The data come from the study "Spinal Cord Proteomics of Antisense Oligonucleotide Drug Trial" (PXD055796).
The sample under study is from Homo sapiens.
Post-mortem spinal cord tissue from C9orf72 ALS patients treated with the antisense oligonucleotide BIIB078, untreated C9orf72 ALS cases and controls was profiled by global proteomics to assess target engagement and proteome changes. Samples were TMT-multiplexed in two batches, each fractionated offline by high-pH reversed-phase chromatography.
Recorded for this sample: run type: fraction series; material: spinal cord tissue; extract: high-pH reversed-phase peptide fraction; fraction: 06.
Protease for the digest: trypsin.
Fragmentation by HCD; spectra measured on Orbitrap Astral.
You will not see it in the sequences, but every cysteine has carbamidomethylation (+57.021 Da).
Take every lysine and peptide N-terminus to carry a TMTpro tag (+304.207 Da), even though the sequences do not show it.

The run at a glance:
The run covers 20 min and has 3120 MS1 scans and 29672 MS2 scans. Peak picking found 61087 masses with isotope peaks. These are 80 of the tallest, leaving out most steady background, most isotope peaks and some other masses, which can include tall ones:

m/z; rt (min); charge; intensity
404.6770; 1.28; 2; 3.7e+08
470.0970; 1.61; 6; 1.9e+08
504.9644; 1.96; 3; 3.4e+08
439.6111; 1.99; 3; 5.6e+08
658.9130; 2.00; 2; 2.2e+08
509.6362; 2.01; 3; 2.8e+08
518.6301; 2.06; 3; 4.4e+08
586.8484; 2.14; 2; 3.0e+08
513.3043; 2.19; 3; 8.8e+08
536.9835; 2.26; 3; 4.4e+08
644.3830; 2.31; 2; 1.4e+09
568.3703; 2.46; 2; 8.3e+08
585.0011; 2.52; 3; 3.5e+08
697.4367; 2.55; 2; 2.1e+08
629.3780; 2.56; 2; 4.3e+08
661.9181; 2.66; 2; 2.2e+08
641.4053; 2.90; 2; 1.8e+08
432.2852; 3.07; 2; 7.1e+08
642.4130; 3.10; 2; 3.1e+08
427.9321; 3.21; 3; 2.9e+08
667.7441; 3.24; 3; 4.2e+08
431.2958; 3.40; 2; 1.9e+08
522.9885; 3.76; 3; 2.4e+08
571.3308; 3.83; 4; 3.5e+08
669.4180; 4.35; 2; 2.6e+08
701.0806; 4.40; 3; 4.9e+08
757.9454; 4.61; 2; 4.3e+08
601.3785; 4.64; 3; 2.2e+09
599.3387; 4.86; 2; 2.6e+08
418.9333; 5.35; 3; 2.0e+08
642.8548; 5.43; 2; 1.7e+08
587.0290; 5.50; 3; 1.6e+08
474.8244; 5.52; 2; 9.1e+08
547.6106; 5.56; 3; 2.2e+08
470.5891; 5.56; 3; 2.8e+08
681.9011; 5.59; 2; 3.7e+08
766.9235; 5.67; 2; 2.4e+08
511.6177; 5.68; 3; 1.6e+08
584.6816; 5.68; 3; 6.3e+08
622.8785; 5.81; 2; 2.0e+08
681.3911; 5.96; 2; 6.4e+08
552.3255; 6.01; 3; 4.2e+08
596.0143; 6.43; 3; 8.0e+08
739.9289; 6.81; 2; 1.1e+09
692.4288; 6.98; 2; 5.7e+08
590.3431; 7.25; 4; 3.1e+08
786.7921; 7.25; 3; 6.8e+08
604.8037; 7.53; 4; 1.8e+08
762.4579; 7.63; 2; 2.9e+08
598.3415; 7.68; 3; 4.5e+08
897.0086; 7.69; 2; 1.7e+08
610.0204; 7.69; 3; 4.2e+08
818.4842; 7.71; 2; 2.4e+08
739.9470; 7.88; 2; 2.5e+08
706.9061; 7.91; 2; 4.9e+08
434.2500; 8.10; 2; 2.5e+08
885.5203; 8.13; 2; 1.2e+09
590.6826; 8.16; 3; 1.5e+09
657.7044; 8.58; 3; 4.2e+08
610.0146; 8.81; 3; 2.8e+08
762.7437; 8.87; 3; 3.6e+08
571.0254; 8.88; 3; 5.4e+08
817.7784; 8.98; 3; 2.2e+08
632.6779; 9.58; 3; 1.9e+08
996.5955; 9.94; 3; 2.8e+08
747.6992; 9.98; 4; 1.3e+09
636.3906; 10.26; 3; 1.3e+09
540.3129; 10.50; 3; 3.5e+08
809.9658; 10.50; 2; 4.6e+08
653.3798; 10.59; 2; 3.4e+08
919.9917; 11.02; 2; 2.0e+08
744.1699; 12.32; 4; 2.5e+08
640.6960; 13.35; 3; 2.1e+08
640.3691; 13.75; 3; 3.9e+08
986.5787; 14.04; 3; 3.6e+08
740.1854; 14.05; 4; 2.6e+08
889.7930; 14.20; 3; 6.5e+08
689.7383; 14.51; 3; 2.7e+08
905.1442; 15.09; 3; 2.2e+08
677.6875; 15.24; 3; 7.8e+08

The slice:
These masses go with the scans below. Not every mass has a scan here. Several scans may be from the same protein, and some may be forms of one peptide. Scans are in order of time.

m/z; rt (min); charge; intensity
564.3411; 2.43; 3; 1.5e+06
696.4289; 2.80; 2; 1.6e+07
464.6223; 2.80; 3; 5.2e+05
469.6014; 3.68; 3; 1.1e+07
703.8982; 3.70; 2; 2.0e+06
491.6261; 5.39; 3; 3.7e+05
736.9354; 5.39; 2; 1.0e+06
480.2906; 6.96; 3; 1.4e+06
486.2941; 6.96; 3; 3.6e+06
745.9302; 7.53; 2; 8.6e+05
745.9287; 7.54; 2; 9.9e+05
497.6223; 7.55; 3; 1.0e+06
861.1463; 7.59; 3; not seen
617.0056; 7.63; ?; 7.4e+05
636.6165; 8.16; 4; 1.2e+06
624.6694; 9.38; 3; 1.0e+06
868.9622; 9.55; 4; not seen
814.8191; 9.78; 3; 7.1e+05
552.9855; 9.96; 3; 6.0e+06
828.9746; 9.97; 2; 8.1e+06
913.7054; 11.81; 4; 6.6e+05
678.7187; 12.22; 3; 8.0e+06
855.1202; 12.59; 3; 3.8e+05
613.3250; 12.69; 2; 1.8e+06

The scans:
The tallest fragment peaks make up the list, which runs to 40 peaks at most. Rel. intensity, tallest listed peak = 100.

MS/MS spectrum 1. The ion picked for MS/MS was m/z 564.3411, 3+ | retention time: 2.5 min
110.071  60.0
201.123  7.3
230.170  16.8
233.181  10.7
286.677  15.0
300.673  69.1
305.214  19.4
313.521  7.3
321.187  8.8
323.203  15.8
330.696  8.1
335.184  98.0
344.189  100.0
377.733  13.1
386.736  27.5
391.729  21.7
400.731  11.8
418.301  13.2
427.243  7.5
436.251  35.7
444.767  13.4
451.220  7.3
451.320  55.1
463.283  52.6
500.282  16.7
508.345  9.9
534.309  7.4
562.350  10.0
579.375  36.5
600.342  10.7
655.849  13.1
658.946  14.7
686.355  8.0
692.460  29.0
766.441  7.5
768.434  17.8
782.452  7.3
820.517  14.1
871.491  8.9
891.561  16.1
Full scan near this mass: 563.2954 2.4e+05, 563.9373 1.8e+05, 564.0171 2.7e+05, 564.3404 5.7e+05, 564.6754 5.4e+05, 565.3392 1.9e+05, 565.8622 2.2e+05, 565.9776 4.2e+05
Peak identities:
ion	m/z
y1	451.320
y2	579.375
y3	692.460
y4	820.517
y5	891.561
b2	463.283
b3	600.342
b3++	300.673
b4++	344.189
b5++	400.731
b6	871.491
b6++	436.251
b7++	500.282
y2-NH3	562.350
b4-H2O++	335.184
b5-H2O	782.452
b5-H2O++	391.729
b6-H2O++	427.243
int(SI)	201.123
H immonium	110.071
cleaved tag	305.214
Interpretation: SAHSIAQLQK
How sure: near certain, 99%
Other contenders: none in contention
Protein: Transmembrane and coiled-coil domain protein 3 (TMCC3, Q9ULS5)

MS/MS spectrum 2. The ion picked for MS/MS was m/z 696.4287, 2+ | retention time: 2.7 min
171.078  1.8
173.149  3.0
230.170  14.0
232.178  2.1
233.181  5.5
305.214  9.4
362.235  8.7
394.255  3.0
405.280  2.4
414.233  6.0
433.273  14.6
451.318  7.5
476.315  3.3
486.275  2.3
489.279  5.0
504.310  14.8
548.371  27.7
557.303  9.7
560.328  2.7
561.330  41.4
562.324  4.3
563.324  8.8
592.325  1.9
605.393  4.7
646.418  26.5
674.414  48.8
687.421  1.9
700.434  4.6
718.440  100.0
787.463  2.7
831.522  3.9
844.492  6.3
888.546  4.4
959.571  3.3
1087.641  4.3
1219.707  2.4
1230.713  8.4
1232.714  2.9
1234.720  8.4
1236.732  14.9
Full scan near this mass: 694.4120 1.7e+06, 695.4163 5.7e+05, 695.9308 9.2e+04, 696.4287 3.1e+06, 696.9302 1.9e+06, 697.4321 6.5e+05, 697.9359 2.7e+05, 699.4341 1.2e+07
Peak identities:
ion	m/z
y1	451.318
y2	548.371
y3	605.393
b1	362.235
b2	433.273
b6	787.463
b7	844.492
y5-H2O++	394.255
a2	405.280
precursor-H2O++	687.421
cleaved tag	305.214
Interpretation: GAPGVTGPK
How sure: near certain, 98%
Other contenders: none in contention
Protein: Collagen alpha-2(IV) chain (COL4A2, P08572)

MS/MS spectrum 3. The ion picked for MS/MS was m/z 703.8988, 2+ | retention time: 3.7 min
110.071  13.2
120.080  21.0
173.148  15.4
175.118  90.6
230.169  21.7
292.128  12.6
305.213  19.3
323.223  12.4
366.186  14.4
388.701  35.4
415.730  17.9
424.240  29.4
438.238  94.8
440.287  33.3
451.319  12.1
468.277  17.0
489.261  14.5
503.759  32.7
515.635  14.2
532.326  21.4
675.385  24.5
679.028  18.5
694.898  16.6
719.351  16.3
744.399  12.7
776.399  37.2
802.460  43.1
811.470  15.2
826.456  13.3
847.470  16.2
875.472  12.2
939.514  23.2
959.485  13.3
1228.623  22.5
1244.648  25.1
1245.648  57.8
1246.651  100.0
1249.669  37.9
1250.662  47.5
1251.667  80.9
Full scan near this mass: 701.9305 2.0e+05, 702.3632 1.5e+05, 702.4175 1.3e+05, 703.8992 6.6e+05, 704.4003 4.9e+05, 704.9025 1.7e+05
Peak identities:
ion	m/z
y1	175.118
y4	532.326
y7	802.460
y8	939.514
b1	468.277
b4	776.399
b4++	388.701
b5	875.472
b5++	438.238
b6++	503.759
a1	440.287
a5	847.470
precursor-H2O++	694.898
H immonium	110.071
cleaved tag	305.213
Interpretation: YHGNVMLLR
How sure: near certain, 99%
Other contenders: none in contention
Protein: Fatty acid synthase (FASN, P49327)

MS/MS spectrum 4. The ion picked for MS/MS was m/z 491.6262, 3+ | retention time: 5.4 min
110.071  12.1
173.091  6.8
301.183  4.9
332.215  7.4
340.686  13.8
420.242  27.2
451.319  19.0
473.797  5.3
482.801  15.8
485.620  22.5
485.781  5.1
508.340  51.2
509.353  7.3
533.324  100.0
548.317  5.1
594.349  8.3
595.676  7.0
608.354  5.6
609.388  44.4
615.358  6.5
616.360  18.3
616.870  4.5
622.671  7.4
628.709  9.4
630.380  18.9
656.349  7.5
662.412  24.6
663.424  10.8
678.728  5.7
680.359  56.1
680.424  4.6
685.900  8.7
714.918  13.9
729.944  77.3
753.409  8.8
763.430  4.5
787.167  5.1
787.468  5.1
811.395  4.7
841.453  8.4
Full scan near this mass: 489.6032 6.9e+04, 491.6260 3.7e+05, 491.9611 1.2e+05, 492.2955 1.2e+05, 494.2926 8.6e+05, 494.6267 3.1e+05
Peak identities:
ion	m/z
y1	451.319
y2	508.340
y3	609.388
y4	680.424
b1	420.242
b2	533.324
b3	680.359
y4-H2O	662.412
b3-CH4SO	616.360
precursor-H2O+++	485.620
int(AT)	173.091
Interpretation: DIM[Oxidation]LATGK
How sure: near certain, 99%
Other contenders: none in contention
Protein: Fatty acid synthase (FASN, P49327)

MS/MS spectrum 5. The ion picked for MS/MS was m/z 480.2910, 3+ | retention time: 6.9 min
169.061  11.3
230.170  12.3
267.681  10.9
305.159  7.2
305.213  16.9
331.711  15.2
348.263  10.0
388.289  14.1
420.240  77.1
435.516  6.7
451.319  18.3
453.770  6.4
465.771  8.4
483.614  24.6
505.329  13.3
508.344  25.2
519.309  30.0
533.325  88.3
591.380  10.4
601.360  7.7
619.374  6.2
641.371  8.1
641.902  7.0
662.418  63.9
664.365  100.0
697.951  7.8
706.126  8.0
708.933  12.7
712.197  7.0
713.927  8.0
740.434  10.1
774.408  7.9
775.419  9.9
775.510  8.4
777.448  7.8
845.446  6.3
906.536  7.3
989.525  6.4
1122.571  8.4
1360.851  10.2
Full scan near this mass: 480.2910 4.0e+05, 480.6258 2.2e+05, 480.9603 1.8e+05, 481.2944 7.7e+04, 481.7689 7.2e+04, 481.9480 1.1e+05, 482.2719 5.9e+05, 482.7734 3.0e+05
Against scan 4, this peptide measures about 34.01 Da lighter. The peaks in common include that scan's b1, b2, y1 and y2.
Peak identities:
ion	m/z
y1	451.319
y2	508.344
y3	591.380
y4	662.418
y4++	331.711
y6	906.536
y6++	453.770
b1	420.240
b2	533.325
b3	664.365
b4	777.448
a2	505.329
cleaved tag	305.213
Interpretation: DIMLAT[Dehydrated]GK
How sure: very likely, 90%
Other contenders: none in contention
Protein: Fatty acid synthase (FASN, P49327)

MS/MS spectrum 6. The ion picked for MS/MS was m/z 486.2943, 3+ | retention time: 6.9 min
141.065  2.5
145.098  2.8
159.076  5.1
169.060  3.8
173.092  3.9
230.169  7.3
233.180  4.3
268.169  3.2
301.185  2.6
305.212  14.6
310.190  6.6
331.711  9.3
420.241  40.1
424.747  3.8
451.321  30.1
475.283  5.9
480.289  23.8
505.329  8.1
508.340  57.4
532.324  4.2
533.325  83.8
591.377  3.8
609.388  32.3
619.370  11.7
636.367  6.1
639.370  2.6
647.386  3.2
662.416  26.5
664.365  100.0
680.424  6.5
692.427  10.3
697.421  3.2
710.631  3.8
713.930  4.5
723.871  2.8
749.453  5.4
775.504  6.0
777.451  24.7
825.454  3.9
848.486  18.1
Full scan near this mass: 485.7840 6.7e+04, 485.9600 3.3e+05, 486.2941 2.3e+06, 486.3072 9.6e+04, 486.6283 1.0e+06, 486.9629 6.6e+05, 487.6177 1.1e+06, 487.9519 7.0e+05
Compared with scan 4, this peptide measures about 16.00 Da lighter. Recurring here: that scan's b1, b2, y1, y2, y3 and y4. Shifted by that mass: that scan's b3 to 664.365.
Peak identities:
ion	m/z
y1	451.321
y2	508.340
y3	609.388
y4	680.424
b1	420.241
b2	533.325
b3	664.365
b4	777.451
b5	848.486
y3-H2O	591.377
y4-H2O	662.416
y4-H2O++	331.711
y5-H2O	775.504
a2	505.329
a3	636.367
a4	749.453
precursor-H2O+++	480.289
int(TG-H2O)	141.065
int(AT-CO)	145.098
int(TG)	159.076
int(AT)	173.092
cleaved tag	305.212
Interpretation: DIMLATGK
How sure: near certain, 99%
Other contenders: none in contention
Protein: Fatty acid synthase (FASN, P49327)

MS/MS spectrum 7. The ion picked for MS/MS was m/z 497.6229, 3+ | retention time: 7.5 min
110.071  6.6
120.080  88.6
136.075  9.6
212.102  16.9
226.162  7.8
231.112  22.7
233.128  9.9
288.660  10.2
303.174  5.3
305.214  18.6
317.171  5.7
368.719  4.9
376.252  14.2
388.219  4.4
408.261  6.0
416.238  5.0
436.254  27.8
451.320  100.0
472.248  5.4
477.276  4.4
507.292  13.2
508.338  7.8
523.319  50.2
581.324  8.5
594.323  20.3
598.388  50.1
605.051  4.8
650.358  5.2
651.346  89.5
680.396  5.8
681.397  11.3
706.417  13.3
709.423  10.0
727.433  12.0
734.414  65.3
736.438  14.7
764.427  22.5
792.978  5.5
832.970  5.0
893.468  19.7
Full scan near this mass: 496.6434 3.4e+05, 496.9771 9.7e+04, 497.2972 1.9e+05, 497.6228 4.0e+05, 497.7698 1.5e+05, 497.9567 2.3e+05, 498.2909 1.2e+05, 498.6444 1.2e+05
Peak identities:
ion	m/z
y1	451.320
y1++	226.162
y2	598.388
y3	727.433
b1	436.254
b2	507.292
b3	594.323
b4	651.346
b5	764.427
b6	893.468
y3-H2O	709.423
a1	408.261
a5	736.438
F immonium	120.080
cleaved tag	305.214
Interpretation: MASGLEFK
How sure: near certain, 99%
Other contenders: none in contention
Protein: Thromboxane-A synthase (TBXAS1, P24557)

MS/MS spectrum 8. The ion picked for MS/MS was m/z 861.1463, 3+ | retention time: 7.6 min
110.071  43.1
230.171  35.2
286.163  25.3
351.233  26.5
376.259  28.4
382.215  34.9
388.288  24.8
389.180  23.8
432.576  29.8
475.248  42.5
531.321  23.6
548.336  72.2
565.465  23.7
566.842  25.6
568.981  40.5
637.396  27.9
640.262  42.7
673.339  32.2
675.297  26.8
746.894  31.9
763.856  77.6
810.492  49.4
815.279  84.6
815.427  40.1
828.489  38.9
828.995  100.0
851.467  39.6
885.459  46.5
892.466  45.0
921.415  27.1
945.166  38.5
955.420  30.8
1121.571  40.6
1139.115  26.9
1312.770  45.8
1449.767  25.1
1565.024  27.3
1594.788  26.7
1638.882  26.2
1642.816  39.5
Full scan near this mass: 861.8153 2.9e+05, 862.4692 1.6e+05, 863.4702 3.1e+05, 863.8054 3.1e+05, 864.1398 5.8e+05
Peak identities:
ion	m/z
y6++	531.321
y7++	566.842
b3	548.336
b6	892.466
b9	1121.571
H immonium	110.071
Interpretation: GVSSQETAGIGASAHLVNFK
How sure: very likely, 90%
Other contenders: none in contention
Protein: Nicotinamide phosphoribosyltransferase (NAMPT, P43490)

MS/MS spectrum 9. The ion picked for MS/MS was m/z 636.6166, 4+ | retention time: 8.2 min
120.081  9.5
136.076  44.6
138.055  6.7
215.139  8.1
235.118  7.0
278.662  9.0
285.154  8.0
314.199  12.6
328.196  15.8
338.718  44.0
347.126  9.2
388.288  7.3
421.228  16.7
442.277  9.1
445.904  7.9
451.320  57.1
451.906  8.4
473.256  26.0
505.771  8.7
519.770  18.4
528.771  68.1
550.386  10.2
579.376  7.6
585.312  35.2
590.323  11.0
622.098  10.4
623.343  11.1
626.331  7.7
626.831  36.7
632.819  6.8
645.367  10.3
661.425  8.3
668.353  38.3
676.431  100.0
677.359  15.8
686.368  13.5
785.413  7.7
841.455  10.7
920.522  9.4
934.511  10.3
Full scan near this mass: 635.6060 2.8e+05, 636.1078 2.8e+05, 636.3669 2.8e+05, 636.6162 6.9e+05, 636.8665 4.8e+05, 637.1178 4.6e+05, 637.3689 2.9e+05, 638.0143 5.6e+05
Peak identities:
ion	m/z
y1	451.320
y2	579.376
y3	676.431
y3++	338.718
b1	442.277
b2++	278.662
b3++	328.196
b5	841.455
b5++	421.228
b7++	528.771
b8++	585.312
b10++	686.368
b15++	934.511
b7-H2O++	519.770
b9-H2O++	626.831
b10-H2O++	677.359
int(IT)	215.139
int(NVA)	285.154
Interpretation: HNVADSQITTIGNLVPQK
How sure: near certain, 99%
Other contenders: none in contention
Protein: Receptor-type tyrosine-protein phosphatase delta (PTPRD, P23468)

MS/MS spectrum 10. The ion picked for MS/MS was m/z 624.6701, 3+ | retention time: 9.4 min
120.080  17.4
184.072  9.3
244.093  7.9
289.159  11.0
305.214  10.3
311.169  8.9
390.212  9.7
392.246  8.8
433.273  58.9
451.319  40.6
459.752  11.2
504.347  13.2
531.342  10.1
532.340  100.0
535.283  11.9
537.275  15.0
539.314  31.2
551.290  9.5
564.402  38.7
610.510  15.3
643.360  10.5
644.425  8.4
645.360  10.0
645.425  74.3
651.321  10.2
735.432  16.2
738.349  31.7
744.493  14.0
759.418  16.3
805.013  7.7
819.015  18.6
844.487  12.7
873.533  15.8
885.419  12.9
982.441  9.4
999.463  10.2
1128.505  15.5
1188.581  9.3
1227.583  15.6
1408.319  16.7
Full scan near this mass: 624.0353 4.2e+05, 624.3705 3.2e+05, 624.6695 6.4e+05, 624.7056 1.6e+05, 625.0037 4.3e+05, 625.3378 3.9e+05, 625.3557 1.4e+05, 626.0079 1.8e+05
Peak identities:
ion	m/z
y2	289.159
y3	390.212
y4	537.275
y5	651.321
y6	738.349
y7	885.419
y8	999.463
y9	1128.505
y10	1227.583
b1	433.273
b2	532.340
b3	645.425
b4	744.493
b5	873.533
y8-NH3	982.441
a2	504.347
int(EN)	244.093
F immonium	120.080
cleaved tag	305.214
Interpretation: QVLVENFSNFTNR
How sure: near certain, 99%
Other contenders: none in contention
Protein: Thromboxane-A synthase (TBXAS1, P24557)

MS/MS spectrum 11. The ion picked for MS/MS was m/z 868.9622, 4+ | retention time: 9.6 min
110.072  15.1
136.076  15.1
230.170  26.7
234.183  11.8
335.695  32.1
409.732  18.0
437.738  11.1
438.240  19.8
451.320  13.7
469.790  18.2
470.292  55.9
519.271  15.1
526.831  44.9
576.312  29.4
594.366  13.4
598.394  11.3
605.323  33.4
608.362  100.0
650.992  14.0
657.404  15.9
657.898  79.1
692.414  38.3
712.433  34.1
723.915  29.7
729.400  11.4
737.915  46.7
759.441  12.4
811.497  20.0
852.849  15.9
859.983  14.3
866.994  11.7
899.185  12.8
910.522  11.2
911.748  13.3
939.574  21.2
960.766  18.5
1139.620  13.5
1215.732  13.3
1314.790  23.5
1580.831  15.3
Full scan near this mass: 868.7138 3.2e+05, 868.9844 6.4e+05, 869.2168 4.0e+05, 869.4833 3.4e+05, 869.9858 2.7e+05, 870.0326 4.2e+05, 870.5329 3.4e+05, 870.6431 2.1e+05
Peak identities:
ion	m/z
y1	451.320
y2	598.394
y3	712.433
y4	811.497
y12++	759.441
b3++	335.695
b5++	437.738
b6++	519.271
H immonium	110.072
Y immonium	136.076
b5++ M+1	438.240
Interpretation: LHDFGYRGVSSQ[Deamidated]ETAGIGASAHLVNFK as its M+2 isotope
How sure: likely, 70%
Other contenders: LHDFGYRGVSSQETAGIGASAHLVNFK as its M+3 isotope (long shot, 15%)
Protein: Nicotinamide phosphoribosyltransferase (NAMPT, P43490)

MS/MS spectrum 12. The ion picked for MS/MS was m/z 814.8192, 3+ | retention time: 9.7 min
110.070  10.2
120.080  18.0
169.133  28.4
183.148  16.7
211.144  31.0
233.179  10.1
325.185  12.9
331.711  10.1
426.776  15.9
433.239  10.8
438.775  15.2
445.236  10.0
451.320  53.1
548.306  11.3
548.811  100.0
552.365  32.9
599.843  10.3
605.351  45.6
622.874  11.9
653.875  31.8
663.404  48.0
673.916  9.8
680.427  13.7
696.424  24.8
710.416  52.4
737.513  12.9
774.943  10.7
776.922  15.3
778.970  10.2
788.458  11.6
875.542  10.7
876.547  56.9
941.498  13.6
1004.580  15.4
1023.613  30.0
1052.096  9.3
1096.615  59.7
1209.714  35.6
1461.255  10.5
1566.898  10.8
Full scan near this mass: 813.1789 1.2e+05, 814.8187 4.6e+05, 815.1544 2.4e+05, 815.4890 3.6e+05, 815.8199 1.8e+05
Peak identities:
ion	m/z
y1	451.320
y2	552.365
y3	680.427
y5	876.547
y5++	438.775
y6	1023.613
y9++	673.916
b1	737.513
b2++	426.776
b4	1096.615
b4++	548.811
b5	1209.714
b5++	605.351
b6++	653.875
b7++	710.416
b8	1566.898
y3-NH3	663.404
y3-H2O++	331.711
b8-H2O++	774.943
int(IP-CO)	183.148
int(IP)	211.144
int(PVQ)	325.185
F immonium	120.080
Interpretation: KDEDIPLFPVQTK
How sure: near certain, 99%
Other contenders: none in contention
Protein: ATP-dependent RNA helicase DDX24 (DDX24, Q9GZR7)

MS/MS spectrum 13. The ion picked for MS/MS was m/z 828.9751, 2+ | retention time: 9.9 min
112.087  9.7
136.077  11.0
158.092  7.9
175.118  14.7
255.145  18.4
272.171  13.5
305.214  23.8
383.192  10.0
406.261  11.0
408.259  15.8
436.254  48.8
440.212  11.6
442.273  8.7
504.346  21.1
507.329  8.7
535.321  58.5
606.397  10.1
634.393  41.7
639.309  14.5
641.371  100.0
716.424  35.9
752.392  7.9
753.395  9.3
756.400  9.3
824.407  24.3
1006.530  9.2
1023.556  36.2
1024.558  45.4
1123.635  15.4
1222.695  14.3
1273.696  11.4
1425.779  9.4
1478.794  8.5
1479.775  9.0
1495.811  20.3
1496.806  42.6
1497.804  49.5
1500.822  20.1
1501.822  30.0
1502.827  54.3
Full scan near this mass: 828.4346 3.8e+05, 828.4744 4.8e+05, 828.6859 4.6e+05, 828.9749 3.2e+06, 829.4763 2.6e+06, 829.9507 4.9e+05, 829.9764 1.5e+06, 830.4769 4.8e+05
Peak identities:
ion	m/z
y1	175.118
y2	272.171
y6	641.371
y7	756.400
y10	1023.556
b1	436.254
b2	535.321
b3	634.393
y1-NH3	158.092
y2-NH3	255.145
y10-NH3	1006.530
a1	408.259
a2	507.329
a3	606.397
int(PGLD)	383.192
int(PGLDG)	440.212
R-NH3 immonium	112.087
cleaved tag	305.214
y10 M+1	1024.558
Interpretation: MVVPGLDGAQIPR
How sure: near certain, 99%
Other contenders: none in contention
Protein: Fatty acid synthase (FASN, P49327)

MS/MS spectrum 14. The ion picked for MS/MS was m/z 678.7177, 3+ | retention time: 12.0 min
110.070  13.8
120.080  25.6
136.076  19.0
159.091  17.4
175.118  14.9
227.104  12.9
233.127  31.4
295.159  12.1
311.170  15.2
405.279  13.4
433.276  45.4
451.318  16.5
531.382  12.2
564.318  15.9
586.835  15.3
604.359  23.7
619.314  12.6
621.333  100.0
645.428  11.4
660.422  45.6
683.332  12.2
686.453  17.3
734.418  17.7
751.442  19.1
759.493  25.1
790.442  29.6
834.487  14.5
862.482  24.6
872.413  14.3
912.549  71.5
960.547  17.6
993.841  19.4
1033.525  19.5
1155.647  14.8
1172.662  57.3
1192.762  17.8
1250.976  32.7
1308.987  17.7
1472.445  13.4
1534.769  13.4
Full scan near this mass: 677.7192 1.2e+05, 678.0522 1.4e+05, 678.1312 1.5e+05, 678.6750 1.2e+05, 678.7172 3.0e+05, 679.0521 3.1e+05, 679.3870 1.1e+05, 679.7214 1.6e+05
Peak identities:
ion	m/z
y1	175.118
y6	686.453
y8	912.549
y10	1172.662
y10++	586.835
b1	433.276
b2	564.318
b3	621.333
b4	734.418
b5	862.482
y10-NH3	1155.647
a1	405.279
int(PE)	227.104
Y immonium	136.076
Interpretation: QMGLQPYPEILVVSR
How sure: near certain, 99%
Other contenders: none in contention
Protein: Receptor-interacting serine/threonine-protein kinase 2 (RIPK2, O43353)

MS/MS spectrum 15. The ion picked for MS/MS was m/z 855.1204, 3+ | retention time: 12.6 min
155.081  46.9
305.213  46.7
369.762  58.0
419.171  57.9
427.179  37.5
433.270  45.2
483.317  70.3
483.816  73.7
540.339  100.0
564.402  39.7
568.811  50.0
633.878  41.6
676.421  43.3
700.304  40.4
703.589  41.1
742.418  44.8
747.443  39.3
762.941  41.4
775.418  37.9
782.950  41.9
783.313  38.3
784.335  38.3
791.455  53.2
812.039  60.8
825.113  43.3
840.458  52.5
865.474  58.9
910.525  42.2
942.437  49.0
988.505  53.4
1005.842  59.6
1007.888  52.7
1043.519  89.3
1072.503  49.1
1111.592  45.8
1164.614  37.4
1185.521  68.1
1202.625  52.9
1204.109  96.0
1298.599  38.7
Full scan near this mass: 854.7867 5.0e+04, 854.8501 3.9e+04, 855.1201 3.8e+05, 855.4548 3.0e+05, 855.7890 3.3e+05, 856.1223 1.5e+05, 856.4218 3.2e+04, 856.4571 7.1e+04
Peak identities:
ion	m/z
y5	700.304
y7	942.437
y9	1185.521
y10	1298.599
b3++	483.317
b4++	540.339
y3-NH3	419.171
cleaved tag	305.213
b3++ M+1	483.816
Interpretation: KLDNWLNELETYCTR
How sure: very likely, 90%
Other contenders: none in contention
Protein: Ras-related protein Rab-18 (RAB18, Q9NP72)

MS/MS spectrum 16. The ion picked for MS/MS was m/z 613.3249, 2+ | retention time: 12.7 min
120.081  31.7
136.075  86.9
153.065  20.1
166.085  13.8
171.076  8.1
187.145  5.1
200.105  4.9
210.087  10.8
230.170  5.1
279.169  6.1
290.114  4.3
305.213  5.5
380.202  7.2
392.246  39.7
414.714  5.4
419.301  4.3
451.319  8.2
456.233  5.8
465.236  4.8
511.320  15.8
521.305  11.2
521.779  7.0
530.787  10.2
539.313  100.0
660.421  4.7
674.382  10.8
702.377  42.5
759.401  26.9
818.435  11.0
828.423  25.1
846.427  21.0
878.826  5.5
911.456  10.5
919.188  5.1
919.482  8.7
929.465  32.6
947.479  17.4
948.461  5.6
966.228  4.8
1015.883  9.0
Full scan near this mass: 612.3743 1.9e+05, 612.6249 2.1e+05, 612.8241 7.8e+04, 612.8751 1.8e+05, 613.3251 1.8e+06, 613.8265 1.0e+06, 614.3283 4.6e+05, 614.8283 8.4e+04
Peak identities:
ion	m/z
y1	166.085
y2	279.169
b1	392.246
b2	539.313
b3	702.377
b4	759.401
b5	846.427
b6	947.479
b2-H2O	521.305
b5-H2O	828.423
b6-H2O	929.465
a2	511.320
a3	674.382
a5	818.435
a6	919.482
F immonium	120.081
Y immonium	136.075
cleaved tag	305.213
Interpretation: SFYGSTLF
How sure: near certain, 99%
Other contenders: none in contention
Protein: Fatty acid synthase (FASN, P49327)

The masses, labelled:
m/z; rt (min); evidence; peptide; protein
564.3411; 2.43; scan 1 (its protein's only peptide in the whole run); SAHSIAQLQK; TMCC3 (rests on one peptide)
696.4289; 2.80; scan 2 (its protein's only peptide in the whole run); GAPGVTGPK; COL4A2 (rests on one peptide)
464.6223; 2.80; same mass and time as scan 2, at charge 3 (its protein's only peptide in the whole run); GAPGVTGPK; COL4A2 (rests on one peptide)
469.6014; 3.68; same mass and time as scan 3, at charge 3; YHGNVMLLR; FASN
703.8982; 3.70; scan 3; YHGNVMLLR; FASN
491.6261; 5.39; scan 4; DIM[Oxidation]LATGK; FASN
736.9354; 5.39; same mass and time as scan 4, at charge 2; DIM[Oxidation]LATGK; FASN
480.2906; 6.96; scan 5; DIMLAT[Dehydrated]GK; FASN
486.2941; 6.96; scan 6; DIMLATGK; FASN
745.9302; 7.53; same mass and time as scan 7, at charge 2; MASGLEFK; TBXAS1
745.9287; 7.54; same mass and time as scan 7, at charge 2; MASGLEFK; TBXAS1
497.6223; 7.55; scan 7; MASGLEFK; TBXAS1
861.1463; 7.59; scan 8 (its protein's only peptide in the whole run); GVSSQETAGIGASAHLVNFK; NAMPT (rests on one peptide)
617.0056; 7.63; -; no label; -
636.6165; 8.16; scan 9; HNVADSQITTIGNLVPQK; PTPRD
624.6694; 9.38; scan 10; QVLVENFSNFTNR; TBXAS1
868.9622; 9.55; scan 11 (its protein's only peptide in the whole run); LHDFGYRGVSSQ[Deamidated]ETAGIGASAHLVNFK as its M+2 isotope (uncertain); NAMPT (rests on one peptide)
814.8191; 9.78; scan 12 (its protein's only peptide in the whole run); KDEDIPLFPVQTK; DDX24 (rests on one peptide)
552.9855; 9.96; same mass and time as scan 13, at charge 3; MVVPGLDGAQIPR; FASN
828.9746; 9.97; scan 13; MVVPGLDGAQIPR; FASN
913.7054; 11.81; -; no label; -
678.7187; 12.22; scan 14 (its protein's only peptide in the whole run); QMGLQPYPEILVVSR; RIPK2 (rests on one peptide)
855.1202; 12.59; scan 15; KLDNWLNELETYCTR; RAB18
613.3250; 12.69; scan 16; SFYGSTLF; FASN

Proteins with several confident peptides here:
- Scans 3, 4, 5, 6, 13 and 16: 4 peptides of Fatty acid synthase (FASN, P49327). These scans cover residues 1159-1171, 1394-1401, 1575-1582 and 2439-2447 of its 2511 residues.
- Scans 7 and 10: 2 peptides of Thromboxane-A synthase (TBXAS1, P24557). These scans cover residues 98-118 of its 533 residues.
- Scans 8 and 11: 2 peptides of Nicotinamide phosphoribosyltransferase (NAMPT, P43490). These scans cover residues 190-216 of its 491 residues.